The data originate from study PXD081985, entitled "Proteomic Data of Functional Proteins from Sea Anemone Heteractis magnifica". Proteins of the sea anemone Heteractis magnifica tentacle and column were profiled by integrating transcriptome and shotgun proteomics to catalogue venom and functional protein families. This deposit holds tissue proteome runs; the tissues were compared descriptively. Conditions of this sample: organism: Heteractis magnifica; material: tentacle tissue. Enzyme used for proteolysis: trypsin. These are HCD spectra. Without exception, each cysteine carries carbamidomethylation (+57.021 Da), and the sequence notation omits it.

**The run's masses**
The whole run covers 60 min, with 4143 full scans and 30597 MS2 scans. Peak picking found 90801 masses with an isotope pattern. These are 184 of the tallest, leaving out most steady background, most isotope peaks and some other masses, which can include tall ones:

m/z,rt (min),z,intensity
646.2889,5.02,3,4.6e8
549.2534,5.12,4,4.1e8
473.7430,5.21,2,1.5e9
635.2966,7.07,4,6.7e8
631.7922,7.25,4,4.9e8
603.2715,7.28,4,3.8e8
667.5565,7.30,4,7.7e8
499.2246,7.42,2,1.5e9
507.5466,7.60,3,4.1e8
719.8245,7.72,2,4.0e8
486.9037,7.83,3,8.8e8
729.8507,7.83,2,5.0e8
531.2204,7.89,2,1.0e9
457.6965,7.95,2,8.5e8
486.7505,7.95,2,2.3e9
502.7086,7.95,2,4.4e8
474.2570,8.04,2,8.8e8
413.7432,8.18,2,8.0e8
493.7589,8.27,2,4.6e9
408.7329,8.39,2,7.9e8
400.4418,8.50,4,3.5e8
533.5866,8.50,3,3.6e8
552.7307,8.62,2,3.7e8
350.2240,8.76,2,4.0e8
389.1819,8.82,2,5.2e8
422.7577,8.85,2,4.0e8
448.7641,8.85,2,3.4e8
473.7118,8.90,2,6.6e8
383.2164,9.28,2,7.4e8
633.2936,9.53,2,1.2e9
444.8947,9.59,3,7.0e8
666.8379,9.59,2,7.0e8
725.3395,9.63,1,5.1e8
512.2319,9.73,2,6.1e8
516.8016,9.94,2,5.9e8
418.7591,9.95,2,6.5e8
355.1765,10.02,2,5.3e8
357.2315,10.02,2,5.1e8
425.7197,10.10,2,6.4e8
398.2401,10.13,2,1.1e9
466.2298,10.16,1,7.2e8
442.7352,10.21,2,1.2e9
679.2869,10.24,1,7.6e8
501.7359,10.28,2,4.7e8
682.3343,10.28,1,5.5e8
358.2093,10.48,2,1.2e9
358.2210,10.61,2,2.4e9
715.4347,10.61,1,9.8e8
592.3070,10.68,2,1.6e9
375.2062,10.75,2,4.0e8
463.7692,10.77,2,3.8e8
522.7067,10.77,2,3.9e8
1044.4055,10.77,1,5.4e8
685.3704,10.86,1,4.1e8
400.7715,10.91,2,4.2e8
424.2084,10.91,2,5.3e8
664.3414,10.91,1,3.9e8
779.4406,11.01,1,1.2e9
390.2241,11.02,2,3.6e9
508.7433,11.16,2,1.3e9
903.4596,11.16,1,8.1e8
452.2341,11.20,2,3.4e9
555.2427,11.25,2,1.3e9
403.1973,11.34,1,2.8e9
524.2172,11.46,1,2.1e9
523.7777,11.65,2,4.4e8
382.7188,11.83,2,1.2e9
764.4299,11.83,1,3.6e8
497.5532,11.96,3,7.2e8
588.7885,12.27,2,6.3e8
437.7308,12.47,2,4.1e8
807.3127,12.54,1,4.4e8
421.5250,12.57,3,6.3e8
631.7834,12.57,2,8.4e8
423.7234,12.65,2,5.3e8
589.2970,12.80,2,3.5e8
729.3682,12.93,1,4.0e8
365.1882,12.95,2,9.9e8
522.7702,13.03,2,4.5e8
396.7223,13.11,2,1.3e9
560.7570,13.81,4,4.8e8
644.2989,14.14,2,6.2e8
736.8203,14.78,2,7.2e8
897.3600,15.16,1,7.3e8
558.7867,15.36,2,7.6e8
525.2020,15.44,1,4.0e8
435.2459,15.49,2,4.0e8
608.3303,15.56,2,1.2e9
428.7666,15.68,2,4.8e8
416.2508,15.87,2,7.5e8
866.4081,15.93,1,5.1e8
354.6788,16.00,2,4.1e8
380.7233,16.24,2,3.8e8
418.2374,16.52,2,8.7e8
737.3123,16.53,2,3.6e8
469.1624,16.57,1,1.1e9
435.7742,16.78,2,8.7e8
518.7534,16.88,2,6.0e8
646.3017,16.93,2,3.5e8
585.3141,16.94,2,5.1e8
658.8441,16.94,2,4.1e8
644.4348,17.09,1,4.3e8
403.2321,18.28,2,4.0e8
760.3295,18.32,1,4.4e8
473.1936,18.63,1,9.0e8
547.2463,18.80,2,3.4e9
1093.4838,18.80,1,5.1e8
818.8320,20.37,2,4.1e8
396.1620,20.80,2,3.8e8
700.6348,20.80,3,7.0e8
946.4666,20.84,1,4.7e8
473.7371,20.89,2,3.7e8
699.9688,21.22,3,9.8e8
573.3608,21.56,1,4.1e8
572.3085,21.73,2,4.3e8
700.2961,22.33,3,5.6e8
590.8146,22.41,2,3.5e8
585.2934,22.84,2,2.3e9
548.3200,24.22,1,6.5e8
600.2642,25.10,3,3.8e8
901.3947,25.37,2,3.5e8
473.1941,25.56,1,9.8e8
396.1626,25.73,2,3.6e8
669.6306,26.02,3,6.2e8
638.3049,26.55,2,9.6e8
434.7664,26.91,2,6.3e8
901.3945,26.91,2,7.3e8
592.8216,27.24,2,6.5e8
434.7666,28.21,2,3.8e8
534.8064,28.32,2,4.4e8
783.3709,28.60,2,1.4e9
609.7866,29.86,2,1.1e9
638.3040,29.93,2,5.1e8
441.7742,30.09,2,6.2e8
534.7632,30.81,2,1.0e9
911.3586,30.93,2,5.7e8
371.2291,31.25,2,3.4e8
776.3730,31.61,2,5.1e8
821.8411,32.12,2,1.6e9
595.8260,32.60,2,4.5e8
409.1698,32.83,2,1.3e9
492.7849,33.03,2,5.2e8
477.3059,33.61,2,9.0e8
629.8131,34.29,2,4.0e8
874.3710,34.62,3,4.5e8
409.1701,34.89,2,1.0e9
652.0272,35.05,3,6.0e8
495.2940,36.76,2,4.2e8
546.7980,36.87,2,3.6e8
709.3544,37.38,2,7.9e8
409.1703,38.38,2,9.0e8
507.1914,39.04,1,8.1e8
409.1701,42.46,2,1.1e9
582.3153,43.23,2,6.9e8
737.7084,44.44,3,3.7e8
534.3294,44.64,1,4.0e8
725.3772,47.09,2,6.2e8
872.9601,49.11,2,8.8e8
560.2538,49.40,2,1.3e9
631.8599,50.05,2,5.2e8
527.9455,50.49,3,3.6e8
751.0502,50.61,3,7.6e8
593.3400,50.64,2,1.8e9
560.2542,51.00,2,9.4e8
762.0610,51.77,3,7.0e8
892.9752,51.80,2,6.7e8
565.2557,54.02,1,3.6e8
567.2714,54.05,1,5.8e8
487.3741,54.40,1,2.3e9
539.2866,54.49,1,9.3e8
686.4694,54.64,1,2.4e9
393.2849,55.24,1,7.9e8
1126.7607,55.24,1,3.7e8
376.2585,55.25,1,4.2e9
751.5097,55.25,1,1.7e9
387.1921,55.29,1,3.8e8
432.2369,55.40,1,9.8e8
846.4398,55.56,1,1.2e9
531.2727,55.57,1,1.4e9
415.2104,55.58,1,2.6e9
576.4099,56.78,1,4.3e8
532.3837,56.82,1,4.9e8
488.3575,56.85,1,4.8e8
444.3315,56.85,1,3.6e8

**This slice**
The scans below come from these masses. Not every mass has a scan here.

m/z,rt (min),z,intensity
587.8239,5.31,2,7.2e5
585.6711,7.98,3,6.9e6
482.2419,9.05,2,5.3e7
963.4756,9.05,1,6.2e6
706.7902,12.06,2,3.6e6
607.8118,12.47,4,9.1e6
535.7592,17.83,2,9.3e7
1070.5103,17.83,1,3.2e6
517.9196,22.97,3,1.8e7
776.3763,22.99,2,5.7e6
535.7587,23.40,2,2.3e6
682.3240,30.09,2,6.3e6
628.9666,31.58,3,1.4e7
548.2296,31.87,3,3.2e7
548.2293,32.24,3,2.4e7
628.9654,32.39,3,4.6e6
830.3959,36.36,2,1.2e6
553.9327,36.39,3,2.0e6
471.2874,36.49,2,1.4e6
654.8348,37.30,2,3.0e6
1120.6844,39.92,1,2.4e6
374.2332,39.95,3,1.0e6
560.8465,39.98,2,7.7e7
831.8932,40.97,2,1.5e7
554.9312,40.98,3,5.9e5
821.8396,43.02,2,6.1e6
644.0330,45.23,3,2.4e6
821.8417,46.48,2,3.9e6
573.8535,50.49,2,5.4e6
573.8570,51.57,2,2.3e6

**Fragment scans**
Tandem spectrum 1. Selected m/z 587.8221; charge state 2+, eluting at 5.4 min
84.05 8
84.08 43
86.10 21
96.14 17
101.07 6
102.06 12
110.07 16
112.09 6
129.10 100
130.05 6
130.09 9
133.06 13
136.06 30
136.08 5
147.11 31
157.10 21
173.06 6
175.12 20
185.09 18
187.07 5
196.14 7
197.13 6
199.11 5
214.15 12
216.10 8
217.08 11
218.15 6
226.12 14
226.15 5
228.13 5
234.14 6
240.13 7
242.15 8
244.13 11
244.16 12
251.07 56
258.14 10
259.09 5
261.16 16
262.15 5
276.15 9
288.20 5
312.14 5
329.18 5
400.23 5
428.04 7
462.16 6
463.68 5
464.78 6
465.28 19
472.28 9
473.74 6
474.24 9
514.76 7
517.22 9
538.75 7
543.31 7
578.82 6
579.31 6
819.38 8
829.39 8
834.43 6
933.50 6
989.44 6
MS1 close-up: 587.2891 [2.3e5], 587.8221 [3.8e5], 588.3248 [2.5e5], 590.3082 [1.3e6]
Assignment: not identified

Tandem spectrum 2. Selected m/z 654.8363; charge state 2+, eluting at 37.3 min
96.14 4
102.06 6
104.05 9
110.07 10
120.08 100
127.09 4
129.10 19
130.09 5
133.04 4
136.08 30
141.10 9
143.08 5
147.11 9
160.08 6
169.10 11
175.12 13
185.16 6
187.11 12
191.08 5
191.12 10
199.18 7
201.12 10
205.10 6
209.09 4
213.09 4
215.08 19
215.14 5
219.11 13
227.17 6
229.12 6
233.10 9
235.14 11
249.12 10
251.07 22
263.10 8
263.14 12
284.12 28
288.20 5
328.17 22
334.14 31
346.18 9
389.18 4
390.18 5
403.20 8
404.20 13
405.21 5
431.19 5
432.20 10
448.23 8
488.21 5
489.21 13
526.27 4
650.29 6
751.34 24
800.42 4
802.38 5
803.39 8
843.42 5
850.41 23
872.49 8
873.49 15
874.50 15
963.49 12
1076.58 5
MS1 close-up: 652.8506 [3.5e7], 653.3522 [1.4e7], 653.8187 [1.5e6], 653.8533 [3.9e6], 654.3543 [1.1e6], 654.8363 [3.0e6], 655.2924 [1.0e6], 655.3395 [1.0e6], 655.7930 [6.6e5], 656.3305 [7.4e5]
Assignment: MTLLVTSDCIR (confidence 0.99)
Peak annotations: y1 175.12, y2 288.20, y3 448.23, y5 650.29, y6 751.34, y7 850.41, y8 963.49, y9 1076.58, b2 233.10, b3 346.18, b2-18 215.08, b3-18 328.17, b8-18 843.42, a2 205.10, Imm-M 104.05, Imm-C(cam) 133.04

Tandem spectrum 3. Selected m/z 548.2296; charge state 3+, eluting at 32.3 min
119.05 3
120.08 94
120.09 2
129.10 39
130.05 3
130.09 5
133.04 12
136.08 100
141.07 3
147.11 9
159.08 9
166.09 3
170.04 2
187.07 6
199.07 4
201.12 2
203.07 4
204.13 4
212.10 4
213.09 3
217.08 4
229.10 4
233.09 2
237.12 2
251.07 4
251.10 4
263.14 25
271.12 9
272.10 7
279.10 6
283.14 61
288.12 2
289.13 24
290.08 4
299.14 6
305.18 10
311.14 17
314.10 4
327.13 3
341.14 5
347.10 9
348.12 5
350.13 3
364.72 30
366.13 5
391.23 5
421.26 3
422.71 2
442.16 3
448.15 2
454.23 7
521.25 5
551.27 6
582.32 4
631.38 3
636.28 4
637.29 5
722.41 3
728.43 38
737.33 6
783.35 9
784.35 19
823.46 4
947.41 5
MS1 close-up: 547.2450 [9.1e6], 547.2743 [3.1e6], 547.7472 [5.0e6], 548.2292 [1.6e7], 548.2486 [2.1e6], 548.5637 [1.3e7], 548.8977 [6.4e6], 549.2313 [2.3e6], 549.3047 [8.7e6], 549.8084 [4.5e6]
Assignment: FYYDSETGECKPF (confidence 0.85)
Peak annotations: y1 166.09, y2 263.14, y3 391.23, y4 551.27, y6 737.33, b2 311.14, a2 283.14, int TG-18 141.07, int TG 159.08, int GE 187.07, int SE-18 199.07, int DS 203.07, int SE 217.08, int YD-28 251.10, int YD 279.10, int ETG 288.12, int CK 289.13, int EC 290.08, int YY-28 299.14, int YY 327.13, int GEC 347.10, int YDS-18 348.12, int YDS 366.13, int YYD 442.16, int TGEC 448.15, Imm-F 120.08, Imm-C(cam) 133.04, Imm-Y 136.08

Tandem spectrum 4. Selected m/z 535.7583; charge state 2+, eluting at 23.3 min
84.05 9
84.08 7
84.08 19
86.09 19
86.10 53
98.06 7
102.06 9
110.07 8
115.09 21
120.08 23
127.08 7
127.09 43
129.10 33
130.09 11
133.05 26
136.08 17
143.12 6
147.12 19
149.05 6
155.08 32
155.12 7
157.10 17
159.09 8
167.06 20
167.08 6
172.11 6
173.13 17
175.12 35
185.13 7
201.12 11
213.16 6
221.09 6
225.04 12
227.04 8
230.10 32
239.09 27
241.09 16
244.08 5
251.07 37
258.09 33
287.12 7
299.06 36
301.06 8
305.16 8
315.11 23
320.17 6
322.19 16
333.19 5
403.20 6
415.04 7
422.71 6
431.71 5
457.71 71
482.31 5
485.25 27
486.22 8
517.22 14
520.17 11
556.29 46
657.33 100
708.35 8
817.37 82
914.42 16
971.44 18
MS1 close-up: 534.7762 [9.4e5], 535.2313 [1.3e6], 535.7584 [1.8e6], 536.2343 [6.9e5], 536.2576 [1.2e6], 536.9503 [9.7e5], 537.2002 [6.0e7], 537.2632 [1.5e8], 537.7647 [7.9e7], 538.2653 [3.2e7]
Assignment: VGPCTAYFR (confidence 0.99)
Peak annotations: y2 322.19, y3 485.25, y4 556.29, y5 657.33, y6 817.37, y7 914.42, y7^2 457.71, y8 971.44, y8^2 486.22, y2-17 305.16, y5-18^2 320.17, int GPC 315.11

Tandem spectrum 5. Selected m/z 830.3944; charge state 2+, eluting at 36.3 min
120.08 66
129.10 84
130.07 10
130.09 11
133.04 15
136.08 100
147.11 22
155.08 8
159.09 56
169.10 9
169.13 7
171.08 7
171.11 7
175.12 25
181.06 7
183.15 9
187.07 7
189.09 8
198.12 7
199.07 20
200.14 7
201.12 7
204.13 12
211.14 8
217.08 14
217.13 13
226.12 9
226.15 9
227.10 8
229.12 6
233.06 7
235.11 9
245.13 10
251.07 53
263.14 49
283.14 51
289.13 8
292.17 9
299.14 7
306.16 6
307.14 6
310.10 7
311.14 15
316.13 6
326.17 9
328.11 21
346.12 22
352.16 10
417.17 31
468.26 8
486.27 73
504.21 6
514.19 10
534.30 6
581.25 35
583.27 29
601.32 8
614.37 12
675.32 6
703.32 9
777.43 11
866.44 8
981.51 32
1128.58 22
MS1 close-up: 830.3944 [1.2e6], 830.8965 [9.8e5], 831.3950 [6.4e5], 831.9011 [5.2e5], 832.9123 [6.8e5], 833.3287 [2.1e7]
Assignment: ESEWFGFYKPGQGK (confidence 0.99)
Peak annotations: y1 147.11, y2 204.13, y5 486.27, y6 614.37, y7 777.43, y9 981.51, y10 1128.58, b2 217.08, b3 346.12, y1-18 129.10, y1-17 130.09, b2-18 199.07, b3-18 328.11, b4-18 514.19, a2 189.09, int PG 155.08, int KP 226.15, int FY-28 283.14, int YK 292.17, int FY 311.14, int EW 316.13, int FGF 352.16, Imm-F 120.08, Imm-Y 136.08, Imm-W 159.09

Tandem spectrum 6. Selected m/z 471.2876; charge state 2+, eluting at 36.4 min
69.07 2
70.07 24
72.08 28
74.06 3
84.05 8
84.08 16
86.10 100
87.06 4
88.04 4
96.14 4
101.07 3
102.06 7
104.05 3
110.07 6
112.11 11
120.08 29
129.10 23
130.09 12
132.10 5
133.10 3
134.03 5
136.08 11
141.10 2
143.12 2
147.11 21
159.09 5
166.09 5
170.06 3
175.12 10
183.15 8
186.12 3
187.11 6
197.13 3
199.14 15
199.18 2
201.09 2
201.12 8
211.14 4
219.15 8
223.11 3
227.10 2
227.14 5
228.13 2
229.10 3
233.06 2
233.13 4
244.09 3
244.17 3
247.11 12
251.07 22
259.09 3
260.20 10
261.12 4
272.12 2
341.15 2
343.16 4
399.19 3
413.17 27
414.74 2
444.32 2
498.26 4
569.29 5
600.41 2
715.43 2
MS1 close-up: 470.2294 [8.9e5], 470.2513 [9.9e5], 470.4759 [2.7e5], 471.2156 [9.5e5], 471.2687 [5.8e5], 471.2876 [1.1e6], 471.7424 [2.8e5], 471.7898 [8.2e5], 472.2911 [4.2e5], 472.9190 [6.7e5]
Assignment: (+26)-LSDGVAILK (confidence 0.85)
Peak annotations: y1 147.11, y2 260.20, y4 444.32, y6 600.41, y7 715.43, b2 227.14, b4 399.19, b5 498.26, b6 569.29, y1-18 129.10, y1-17 130.09, a1 112.11, a2 199.14, int GVA 228.13, int DGV 272.12, int DGVA 343.16, Imm-V 72.08, Imm-K-17 84.08, Imm-L/I 86.10, Imm-D 88.04

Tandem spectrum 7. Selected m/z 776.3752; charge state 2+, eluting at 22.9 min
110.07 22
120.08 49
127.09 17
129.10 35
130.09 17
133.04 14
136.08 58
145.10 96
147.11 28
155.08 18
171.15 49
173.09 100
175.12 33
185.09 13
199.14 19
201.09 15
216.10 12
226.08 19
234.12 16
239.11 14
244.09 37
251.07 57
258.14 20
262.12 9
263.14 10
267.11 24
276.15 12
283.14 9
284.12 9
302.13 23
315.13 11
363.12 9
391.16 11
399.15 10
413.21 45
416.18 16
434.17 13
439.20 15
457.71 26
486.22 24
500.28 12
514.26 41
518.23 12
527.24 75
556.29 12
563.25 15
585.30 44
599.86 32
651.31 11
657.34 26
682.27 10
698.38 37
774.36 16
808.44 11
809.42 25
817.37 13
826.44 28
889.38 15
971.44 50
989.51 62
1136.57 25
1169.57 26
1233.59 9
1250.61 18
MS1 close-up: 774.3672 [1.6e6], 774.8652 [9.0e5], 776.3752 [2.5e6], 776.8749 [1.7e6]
Assignment: TAENFYQLATHEK (confidence 0.99)
Peak annotations: y1 147.11, y2 276.15, y3 413.21, y4 514.26, y5 585.30, y6 698.38, y7 826.44, y8 989.51, y9 1136.57, y10 1250.61, b2 173.09, b3 302.13, b4 416.18, b5 563.25, y1-18 129.10, y1-17 130.09, y2-18 258.14, y7-18 808.44, y7-17 809.42, y10-17 1233.59, b2-18 155.08, b3-18 284.12, b4-17 399.15, a2 145.10, int AE 201.09, int EN-28 216.10, int EN-18 226.08, int NF-28 234.12, int TH 239.11, int EN 244.09, int NF 262.12, int HE 267.11, int AEN 315.13, int ENF 391.16, int FYQ 439.20, Imm-H 110.07, Imm-F 120.08, Imm-Y 136.08

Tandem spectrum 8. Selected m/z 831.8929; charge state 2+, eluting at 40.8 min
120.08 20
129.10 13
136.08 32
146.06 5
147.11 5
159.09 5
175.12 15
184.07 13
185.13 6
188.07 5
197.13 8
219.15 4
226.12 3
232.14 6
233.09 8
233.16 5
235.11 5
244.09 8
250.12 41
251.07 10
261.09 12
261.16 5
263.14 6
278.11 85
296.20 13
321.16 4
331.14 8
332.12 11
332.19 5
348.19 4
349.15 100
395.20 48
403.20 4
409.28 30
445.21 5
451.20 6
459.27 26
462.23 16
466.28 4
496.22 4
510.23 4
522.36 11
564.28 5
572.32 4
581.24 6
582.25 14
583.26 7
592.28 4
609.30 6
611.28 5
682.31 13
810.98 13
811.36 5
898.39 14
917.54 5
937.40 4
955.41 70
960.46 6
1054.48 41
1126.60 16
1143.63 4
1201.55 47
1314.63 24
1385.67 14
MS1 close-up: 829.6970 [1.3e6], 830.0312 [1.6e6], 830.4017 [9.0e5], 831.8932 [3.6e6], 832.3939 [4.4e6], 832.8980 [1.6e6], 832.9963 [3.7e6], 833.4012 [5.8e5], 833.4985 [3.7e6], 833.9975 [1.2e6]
Assignment: NYALFVGSEATDYGR (confidence 0.99)
Peak annotations: y1 175.12, y2 232.14, y3 395.20, y4 510.23, y5 611.28, y6 682.31, y7 811.36, y8 898.39, y9 955.41, y10 1054.48, y11 1201.55, y12 1314.63, y13 1385.67, b2 278.11, b3 349.15, b4 462.23, b5 609.30, y9-18 937.40, b2-17 261.09, b3-18 331.14, b3-17 332.12, b4-17 445.21, b5-17 592.28, a2 250.12, a3 321.16, int AL 185.13, int LF-28 233.16, int YA 235.11, int LF 261.16, int ALF 332.19, int YAL 348.19, Imm-F 120.08, Imm-Y 136.08

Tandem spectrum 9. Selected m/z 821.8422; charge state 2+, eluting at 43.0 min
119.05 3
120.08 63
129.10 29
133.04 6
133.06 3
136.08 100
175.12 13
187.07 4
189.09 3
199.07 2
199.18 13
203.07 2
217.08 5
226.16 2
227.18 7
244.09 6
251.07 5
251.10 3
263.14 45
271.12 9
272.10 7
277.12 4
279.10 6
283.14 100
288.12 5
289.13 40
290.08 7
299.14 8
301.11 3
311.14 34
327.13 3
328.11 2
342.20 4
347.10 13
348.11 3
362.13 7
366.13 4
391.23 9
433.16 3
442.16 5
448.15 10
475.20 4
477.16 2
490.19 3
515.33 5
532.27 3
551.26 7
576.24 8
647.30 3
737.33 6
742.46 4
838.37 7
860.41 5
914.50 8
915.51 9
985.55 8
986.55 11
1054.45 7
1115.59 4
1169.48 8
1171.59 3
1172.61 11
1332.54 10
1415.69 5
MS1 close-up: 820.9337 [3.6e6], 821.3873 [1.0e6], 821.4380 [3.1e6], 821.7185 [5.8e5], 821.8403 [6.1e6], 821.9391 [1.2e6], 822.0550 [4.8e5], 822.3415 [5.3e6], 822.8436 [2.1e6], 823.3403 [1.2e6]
Same neutral mass as scan 3, in a different charge state, but 11 min later. The peaks in common include scan 3's b2, y2, y3, y4 and y6.
Assignment: FYYDSETGECKPF (confidence 0.99)
Peak annotations: y2 263.14, y3 391.23, y4 551.26, y6 737.33, y7 838.37, y9 1054.45, y10 1169.48, y11 1332.54, b2 311.14, a2 283.14, int GE 187.07, int SE-28 189.09, int SE-18 199.07, int DS 203.07, int SE 217.08, int KP 226.16, int YD-28 251.10, int YD 279.10, int ETG 288.12, int CK 289.13, int EC 290.08, int YY-28 299.14, int YY 327.13, int GEC 347.10, int YDS 366.13, int DSET 433.16, int YYD 442.16, int TGEC 448.15, int GECK 475.20, Imm-F 120.08, Imm-C(cam) 133.04, Imm-Y 136.08

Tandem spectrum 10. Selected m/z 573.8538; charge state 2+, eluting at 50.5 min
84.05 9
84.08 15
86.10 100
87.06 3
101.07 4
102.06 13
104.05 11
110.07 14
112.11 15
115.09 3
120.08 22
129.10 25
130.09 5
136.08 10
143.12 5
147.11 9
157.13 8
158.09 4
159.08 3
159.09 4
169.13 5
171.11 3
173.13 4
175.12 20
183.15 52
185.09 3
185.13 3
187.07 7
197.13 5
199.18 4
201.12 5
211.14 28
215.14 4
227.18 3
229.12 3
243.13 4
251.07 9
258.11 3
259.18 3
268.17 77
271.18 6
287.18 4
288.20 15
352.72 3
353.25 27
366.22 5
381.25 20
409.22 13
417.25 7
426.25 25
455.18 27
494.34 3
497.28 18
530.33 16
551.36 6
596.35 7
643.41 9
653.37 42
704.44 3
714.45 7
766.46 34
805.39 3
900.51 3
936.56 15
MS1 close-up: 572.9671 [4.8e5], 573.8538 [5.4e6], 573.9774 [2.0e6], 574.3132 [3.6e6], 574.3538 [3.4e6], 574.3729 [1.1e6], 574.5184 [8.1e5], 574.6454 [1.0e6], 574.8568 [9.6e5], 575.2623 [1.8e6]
Assignment: (+26)-ALGILGVAPPGR (confidence 0.85)
Peak annotations: y1 175.12, y4 426.25, y5 497.28, y6 596.35, y7 653.37, y8 766.46, y10 936.56, b2 211.14, b3 268.17, b4 381.25, b5 494.34, b6 551.36, y1-17 158.09, y4-17 409.22, a2 183.15, a4 353.25, int LG-28 143.12, int LG 171.11, int IL-28 199.18, int IL 227.18, Imm-L/I 86.10

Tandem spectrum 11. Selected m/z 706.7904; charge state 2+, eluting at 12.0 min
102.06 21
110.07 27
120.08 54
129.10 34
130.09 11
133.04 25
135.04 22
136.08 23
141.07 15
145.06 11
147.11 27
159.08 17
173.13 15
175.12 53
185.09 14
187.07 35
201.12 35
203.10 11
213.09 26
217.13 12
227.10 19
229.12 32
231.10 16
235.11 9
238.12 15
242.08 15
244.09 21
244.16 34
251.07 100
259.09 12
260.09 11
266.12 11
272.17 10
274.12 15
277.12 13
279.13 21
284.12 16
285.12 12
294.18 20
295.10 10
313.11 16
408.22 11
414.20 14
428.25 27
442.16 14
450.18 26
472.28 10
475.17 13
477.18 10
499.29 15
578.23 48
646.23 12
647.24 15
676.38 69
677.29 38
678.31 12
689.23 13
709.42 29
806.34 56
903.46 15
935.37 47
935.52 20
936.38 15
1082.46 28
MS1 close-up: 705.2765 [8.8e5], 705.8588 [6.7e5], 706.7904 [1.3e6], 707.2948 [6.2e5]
Assignment: ADGSFEEVQCDR (confidence 0.99)
Peak annotations: y1 175.12, y3 450.18, y4 578.23, y6 806.34, y8 1082.46, b2 187.07, b3 244.09, b4-18 313.11, a2 159.08, int DGS-18 242.08, int DGS 260.09, Imm-E 102.06, Imm-F 120.08, Imm-C(cam) 133.04

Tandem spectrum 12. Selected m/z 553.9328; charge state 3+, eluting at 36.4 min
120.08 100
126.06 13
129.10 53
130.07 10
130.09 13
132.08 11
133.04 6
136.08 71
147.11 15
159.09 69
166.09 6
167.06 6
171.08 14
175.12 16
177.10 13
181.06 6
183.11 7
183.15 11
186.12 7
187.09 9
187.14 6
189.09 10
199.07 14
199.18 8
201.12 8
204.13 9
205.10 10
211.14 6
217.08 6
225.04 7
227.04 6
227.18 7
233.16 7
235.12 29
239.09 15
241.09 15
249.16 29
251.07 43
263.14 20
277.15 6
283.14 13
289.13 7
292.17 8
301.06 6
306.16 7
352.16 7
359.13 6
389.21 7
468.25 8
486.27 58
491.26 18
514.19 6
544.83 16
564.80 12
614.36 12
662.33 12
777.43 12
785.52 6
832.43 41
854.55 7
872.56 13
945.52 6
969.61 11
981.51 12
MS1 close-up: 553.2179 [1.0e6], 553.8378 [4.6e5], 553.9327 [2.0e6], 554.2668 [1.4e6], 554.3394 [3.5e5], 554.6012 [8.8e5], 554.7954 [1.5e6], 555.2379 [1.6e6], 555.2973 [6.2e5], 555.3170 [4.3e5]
The same neutral mass as scan 5, at another charge and at about the same time. Shared peaks include scan 5's b2, y1, y2, y5, y6, y7 and y9.
Assignment: ESEWFGFYKPGQGK (confidence 0.99)
Peak annotations: y1 147.11, y2 204.13, y4 389.21, y5 486.27, y6 614.36, y7 777.43, y9 981.51, y9^2 491.26, y10^2 564.80, b2 217.08, y1-18 129.10, y1-17 130.09, y2-18 186.12, b2-18 199.07, b4-18 514.19, a2 189.09, int FG-28 177.10, int FG 205.10, int PGQ 283.14, int YK 292.17, int FGF 352.16, Imm-F 120.08, Imm-Y 136.08, Imm-W 159.09

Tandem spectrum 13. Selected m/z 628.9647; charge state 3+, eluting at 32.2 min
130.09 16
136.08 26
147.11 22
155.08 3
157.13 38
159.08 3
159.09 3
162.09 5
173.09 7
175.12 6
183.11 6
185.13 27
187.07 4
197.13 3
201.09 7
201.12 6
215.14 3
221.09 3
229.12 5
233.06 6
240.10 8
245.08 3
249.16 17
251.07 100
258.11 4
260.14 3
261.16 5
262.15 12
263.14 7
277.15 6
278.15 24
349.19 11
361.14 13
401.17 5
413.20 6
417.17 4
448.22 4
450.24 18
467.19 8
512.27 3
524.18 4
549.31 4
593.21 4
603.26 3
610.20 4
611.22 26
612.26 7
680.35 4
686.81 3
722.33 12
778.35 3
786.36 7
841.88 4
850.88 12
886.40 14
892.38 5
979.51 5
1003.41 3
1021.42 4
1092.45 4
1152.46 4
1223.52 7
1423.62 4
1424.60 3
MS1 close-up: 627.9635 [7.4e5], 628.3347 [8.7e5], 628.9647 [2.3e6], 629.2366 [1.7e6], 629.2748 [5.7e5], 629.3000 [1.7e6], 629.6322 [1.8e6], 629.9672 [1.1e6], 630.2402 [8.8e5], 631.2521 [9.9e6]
Assignment: no peptide assigned

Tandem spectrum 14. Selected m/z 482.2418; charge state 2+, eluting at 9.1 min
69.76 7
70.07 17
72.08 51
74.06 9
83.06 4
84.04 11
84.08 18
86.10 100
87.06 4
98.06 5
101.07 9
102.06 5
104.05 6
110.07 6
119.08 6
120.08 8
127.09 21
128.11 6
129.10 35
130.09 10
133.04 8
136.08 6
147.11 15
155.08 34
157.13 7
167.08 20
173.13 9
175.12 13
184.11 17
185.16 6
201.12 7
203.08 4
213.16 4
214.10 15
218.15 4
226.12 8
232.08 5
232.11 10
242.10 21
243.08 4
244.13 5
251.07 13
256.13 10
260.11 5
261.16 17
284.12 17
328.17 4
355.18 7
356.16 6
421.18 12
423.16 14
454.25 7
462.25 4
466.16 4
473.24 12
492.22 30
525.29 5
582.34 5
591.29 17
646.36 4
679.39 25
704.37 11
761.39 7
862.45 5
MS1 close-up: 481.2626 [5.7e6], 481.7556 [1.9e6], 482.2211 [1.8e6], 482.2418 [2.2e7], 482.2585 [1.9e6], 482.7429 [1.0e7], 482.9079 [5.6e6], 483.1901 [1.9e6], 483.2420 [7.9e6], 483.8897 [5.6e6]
Assignment: QMIVACNK (confidence 0.99)
Peak annotations: y1 147.11, y2 261.16, y3 421.18, y4 492.22, y5 591.29, y6 704.37, b2 260.11, y1-18 129.10, y1-17 130.09, y2-17 244.13, b2-18 242.10, b2-17 243.08, b3-18 355.18, b3-17 356.16, b4-18 454.25, b5-18 525.29, a1 101.07, a2 232.11, precursor-18^2 473.24, int IV-28 185.16, int IV 213.16, int AC 232.08, Imm-V 72.08, Imm-Q-17 84.04, Imm-K-17 84.08, Imm-L/I 86.10, Imm-N 87.06, Imm-M 104.05, Imm-C(cam) 133.04

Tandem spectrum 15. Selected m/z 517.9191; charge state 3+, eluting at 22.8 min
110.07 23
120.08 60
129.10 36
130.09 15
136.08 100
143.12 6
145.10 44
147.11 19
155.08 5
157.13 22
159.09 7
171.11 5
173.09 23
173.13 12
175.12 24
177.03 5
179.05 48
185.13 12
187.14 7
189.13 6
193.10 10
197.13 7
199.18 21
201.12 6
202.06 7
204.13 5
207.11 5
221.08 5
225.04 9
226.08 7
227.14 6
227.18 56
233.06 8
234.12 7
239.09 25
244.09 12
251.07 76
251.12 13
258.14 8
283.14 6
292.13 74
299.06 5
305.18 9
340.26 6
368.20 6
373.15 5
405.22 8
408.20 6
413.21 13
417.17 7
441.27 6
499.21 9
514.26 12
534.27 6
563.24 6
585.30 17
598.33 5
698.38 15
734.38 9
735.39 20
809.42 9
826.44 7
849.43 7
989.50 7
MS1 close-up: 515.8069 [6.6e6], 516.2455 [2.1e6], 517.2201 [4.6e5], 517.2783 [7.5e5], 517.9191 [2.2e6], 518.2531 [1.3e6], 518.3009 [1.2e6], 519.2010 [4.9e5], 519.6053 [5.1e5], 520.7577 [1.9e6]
The same neutral mass as scan 7, at another charge and at about the same time. Shared peaks include scan 7's b5, y1, y3, y4, y5, y6, y7 and y8.
Assignment: TAENFYQLATHEK (confidence 0.99)
Peak annotations: y1 147.11, y3 413.21, y3^2 207.11, y4 514.26, y5 585.30, y6 698.38, y7 826.44, y8 989.50, b2 173.09, b5 563.24, y1-18 129.10, y1-17 130.09, y2-18 258.14, y7-17 809.42, b2-18 155.08, a2 145.10, int YQL 405.22, Imm-H 110.07, Imm-F 120.08, Imm-Y 136.08

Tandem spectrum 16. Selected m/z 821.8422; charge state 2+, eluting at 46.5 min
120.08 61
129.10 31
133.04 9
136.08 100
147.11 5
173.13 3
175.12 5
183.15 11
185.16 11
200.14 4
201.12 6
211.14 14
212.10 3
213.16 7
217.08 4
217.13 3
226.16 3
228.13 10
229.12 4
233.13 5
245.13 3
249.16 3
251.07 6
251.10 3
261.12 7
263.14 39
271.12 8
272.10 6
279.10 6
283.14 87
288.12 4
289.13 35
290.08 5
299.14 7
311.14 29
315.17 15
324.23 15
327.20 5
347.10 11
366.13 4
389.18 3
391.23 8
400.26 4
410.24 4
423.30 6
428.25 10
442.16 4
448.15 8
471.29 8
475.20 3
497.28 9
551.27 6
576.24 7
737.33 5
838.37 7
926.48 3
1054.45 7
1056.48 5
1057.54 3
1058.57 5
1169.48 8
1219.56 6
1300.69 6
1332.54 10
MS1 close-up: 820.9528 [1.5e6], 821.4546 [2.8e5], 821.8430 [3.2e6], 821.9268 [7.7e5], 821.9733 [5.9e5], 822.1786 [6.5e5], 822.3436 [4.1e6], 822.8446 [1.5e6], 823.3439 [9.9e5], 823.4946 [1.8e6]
Same precursor as scan 9, but 3 min later. The peaks in common include that scan's y2, y3, y4, y6, y7, y9, y10 and y11.
Assignment: FYYDSETGECKPF (confidence 0.99)
Peak annotations: y2 263.14, y3 391.23, y4 551.27, y6 737.33, y7 838.37, y9 1054.45, y10 1169.48, y11 1332.54, b2 311.14, y2-18 245.13, a2 283.14, int SE 217.08, int KP 226.16, int YD-28 251.10, int YD 279.10, int ETG 288.12, int CK 289.13, int EC 290.08, int GEC 347.10, int YDS 366.13, int YYD 442.16, int TGEC 448.15, int GECK 475.20, Imm-F 120.08, Imm-C(cam) 133.04, Imm-Y 136.08

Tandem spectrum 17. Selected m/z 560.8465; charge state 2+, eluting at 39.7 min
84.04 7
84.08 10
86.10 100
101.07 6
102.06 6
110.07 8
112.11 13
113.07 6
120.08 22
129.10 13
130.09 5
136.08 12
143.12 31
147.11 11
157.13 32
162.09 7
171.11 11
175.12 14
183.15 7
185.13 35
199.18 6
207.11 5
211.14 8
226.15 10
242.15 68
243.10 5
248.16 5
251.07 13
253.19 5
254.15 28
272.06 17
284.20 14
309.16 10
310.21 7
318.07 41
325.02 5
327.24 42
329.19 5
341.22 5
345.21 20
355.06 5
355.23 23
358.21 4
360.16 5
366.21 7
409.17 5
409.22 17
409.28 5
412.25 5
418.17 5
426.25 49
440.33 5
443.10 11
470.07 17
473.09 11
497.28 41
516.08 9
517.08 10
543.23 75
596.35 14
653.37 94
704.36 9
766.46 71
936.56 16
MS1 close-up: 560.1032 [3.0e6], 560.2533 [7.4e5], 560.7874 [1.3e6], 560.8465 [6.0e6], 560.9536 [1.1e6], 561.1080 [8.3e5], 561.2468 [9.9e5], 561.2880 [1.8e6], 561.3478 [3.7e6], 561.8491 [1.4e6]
Against scan 10, this peptide measures about 26.01 Da lighter. The peaks in common include that scan's y1, y4, y5, y6, y7, y8 and y10. Shifted by that mass: that scan's b2 to 185.13, b3 to 242.15, b4 to 355.23.
Assignment: ALGILGVAPPGR (confidence 0.99)
Peak annotations: y1 175.12, y3 329.19, y4 426.25, y5 497.28, y6 596.35, y7 653.37, y8 766.46, y10 936.56, b2 185.13, b3 242.15, b4 355.23, y4-17 409.22, a2 157.13, a4 327.24, int LG-28 143.12, int LG 171.11, int LGI 284.20, int GILG 341.22, Imm-L/I 86.10

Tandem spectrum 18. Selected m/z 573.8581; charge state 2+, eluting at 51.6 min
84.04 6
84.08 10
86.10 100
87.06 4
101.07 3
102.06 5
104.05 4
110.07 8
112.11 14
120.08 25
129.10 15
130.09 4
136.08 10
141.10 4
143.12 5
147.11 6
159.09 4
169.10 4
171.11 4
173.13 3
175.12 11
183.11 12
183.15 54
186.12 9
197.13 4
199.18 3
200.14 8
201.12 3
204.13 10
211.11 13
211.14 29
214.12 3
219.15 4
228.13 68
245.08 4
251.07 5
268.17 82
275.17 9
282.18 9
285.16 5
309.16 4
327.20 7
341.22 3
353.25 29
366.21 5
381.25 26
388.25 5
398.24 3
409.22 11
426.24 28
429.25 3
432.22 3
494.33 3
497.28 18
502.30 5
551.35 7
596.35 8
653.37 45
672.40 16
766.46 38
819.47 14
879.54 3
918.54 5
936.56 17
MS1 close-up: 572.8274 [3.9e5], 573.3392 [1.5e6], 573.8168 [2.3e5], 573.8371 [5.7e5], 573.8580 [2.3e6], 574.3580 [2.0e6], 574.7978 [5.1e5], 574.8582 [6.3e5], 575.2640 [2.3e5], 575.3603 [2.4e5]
Same precursor as scan 10. The peaks in common include that scan's b6, y1, y4, y5, y6, y7, y8 and y10.
Assignment: (+26)-ALGILGVAPPGR (confidence 0.85)
Peak annotations: y1 175.12, y4 426.24, y5 497.28, y6 596.35, y7 653.37, y8 766.46, y9 879.54, y10 936.56, b2 211.14, b3 268.17, b4 381.25, b5 494.33, b6 551.35, y4-17 409.22, a2 183.15, a4 353.25, int AP-28 141.10, int LG-28 143.12, int AP 169.10, int LG 171.11, int GVA 228.13, int GILG 341.22, Imm-L/I 86.10

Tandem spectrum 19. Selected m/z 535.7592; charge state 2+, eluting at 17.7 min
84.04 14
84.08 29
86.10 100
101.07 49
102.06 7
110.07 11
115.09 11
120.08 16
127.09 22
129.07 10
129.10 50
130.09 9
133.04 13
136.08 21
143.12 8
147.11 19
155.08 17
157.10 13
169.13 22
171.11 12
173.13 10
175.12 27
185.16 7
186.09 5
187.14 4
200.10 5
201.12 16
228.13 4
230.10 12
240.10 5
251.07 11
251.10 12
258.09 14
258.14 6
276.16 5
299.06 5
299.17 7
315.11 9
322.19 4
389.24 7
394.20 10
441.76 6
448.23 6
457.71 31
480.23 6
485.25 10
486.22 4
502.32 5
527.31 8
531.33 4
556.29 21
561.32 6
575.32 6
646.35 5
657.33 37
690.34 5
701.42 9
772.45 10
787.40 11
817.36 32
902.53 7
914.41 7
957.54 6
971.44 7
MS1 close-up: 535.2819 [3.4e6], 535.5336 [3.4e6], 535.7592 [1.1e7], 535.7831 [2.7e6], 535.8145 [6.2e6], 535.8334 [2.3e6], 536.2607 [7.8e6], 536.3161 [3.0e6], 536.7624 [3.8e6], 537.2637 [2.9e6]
The same precursor as scan 4, but 6 min earlier. Shared peaks include that scan's y2, y3, y4, y5, y6, y7, y7^2 and y8.
Assignment: VGPCTAYFR (confidence 0.99)
Peak annotations: y1 175.12, y2 322.19, y3 485.25, y4 556.29, y5 657.33, y6 817.36, y7 914.41, y7^2 457.71, y8 971.44, b2 157.10, a2 129.10, int GPC 315.11, Imm-F 120.08, Imm-C(cam) 133.04, Imm-Y 136.08

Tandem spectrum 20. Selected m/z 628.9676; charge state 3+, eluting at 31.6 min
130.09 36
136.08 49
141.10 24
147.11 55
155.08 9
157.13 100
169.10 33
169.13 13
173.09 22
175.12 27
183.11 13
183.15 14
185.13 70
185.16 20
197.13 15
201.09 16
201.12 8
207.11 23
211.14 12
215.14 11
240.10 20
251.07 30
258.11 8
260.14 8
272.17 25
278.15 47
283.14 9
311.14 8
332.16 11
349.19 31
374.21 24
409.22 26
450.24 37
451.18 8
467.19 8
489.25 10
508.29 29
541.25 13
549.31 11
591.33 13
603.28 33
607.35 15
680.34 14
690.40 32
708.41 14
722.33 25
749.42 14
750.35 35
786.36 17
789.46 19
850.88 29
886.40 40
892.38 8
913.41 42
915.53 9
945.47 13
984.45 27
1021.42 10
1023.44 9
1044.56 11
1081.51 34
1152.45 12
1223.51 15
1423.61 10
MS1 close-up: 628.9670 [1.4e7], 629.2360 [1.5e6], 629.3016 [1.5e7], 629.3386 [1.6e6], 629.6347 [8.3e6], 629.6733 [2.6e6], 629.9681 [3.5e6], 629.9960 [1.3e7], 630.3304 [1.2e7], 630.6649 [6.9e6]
Assignment: unidentified

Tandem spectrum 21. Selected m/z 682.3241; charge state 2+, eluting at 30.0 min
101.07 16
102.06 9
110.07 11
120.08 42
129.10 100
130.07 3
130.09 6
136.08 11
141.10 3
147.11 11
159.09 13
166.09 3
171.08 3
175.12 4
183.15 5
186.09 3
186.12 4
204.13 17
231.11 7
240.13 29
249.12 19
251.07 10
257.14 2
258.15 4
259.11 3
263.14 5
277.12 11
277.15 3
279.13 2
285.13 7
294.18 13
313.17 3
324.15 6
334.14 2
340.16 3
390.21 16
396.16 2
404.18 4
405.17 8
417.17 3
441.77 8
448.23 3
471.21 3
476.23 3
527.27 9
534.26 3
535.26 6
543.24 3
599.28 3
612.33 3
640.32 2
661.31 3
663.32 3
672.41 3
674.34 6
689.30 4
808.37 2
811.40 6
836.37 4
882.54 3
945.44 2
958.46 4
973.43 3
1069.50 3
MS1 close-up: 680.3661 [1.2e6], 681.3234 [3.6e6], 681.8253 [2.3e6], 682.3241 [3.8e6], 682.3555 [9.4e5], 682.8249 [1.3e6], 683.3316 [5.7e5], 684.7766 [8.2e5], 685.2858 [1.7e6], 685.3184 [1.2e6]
Assignment: FEQFHFHWGK via the M+1 peak (confidence 0.99)
Peak annotations: y1 147.11, y2 204.13, y3 390.21, y4 527.27, y5 674.34, y6 811.40, y7 958.46, b2 277.12, b3 405.17, b5 689.30, b6 836.37, b7 973.43, y1-18 129.10, y1-17 130.09, y2-18 186.12, y8-17 1069.50, y8-17^2 535.26, y9-18^2 599.28, b2-18 259.11, a2 249.12, a5 661.31, a6 808.37, a7 945.44, int FHW 471.21, Imm-Q 101.07, Imm-E 102.06, Imm-H 110.07, Imm-F 120.08, Imm-W 159.09

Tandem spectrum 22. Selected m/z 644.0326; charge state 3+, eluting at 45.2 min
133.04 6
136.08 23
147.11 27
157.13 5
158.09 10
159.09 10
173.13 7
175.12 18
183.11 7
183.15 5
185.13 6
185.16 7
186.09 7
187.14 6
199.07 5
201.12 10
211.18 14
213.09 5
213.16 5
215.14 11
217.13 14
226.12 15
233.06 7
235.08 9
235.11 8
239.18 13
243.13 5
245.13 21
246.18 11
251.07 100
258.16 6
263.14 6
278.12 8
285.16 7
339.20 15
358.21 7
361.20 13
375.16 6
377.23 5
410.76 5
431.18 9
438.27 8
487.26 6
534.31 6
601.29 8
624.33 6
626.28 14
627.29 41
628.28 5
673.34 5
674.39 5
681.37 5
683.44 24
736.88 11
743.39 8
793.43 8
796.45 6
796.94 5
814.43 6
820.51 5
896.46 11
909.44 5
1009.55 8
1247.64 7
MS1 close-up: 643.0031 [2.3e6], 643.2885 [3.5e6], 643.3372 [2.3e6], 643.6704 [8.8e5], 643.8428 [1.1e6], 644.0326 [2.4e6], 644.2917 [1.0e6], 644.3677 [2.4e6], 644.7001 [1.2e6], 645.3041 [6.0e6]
Assignment: (pyro)-QVKPFIEEGVHPQIVVK (confidence 0.99)
Peak annotations: y1 147.11, y2 246.18, y3^2 173.13, y6 683.44, y7 820.51, y7^2 410.76, y12^2 674.39, y14^2 796.45, b3 339.20, b11 1247.64, b11^2 624.33, b13^2 736.88, b14^2 793.43, a2 183.11, int PFI 358.21, int PQIV 438.27, int PFIE 487.26

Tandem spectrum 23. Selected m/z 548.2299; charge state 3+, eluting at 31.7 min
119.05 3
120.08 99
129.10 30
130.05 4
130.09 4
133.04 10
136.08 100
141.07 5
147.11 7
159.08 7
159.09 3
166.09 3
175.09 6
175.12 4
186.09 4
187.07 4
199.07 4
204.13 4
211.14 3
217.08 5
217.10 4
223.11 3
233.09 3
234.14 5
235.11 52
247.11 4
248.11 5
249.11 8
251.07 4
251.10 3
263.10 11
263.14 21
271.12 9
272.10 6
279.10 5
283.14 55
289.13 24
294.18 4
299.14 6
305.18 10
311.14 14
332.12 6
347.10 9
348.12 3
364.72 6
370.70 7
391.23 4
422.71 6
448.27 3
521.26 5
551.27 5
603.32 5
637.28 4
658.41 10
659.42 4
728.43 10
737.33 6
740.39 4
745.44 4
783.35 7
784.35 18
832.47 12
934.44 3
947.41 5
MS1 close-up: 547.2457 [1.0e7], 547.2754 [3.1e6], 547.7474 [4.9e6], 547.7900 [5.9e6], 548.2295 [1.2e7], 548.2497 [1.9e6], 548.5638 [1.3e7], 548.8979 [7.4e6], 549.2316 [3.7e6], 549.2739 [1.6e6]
The same precursor as scan 3. Shared peaks include scan 3's b2, y1, y2, y3, y4 and y6.
Assignment: FYYDSETGECKPF (confidence 0.85)
Peak annotations: y1 166.09, y2 263.14, y3 391.23, y4 551.27, y6 737.33, b2 311.14, a2 283.14, int TG-18 141.07, int TG 159.08, int GE 187.07, int YD-28 251.10, int YD 279.10, int CK 289.13, int GEC 347.10, Imm-F 120.08, Imm-C(cam) 133.04, Imm-Y 136.08

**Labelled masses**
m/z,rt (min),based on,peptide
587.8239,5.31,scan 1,unassigned
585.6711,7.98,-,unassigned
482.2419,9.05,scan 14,QMIVACNK
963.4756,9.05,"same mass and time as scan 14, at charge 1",QMIVACNK
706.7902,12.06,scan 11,ADGSFEEVQCDR
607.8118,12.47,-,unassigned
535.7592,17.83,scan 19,VGPCTAYFR
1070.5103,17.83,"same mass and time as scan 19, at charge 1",VGPCTAYFR
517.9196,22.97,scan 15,TAENFYQLATHEK
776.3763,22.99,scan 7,TAENFYQLATHEK
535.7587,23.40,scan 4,VGPCTAYFR
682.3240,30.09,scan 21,FEQFHFHWGK via the M+1 peak
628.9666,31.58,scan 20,unassigned
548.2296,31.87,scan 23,FYYDSETGECKPF
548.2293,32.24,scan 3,FYYDSETGECKPF
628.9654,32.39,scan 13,unassigned
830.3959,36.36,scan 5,ESEWFGFYKPGQGK
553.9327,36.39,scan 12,ESEWFGFYKPGQGK
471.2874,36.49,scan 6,(+26)-LSDGVAILK
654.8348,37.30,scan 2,MTLLVTSDCIR
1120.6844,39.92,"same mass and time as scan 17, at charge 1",ALGILGVAPPGR
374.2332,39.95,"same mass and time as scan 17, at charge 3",ALGILGVAPPGR
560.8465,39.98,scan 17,ALGILGVAPPGR
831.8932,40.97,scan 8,NYALFVGSEATDYGR
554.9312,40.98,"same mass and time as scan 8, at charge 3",NYALFVGSEATDYGR
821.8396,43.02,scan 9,FYYDSETGECKPF
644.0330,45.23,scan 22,(pyro)-QVKPFIEEGVHPQIVVK
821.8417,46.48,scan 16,FYYDSETGECKPF
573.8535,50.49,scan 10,(+26)-ALGILGVAPPGR
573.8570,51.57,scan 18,(+26)-ALGILGVAPPGR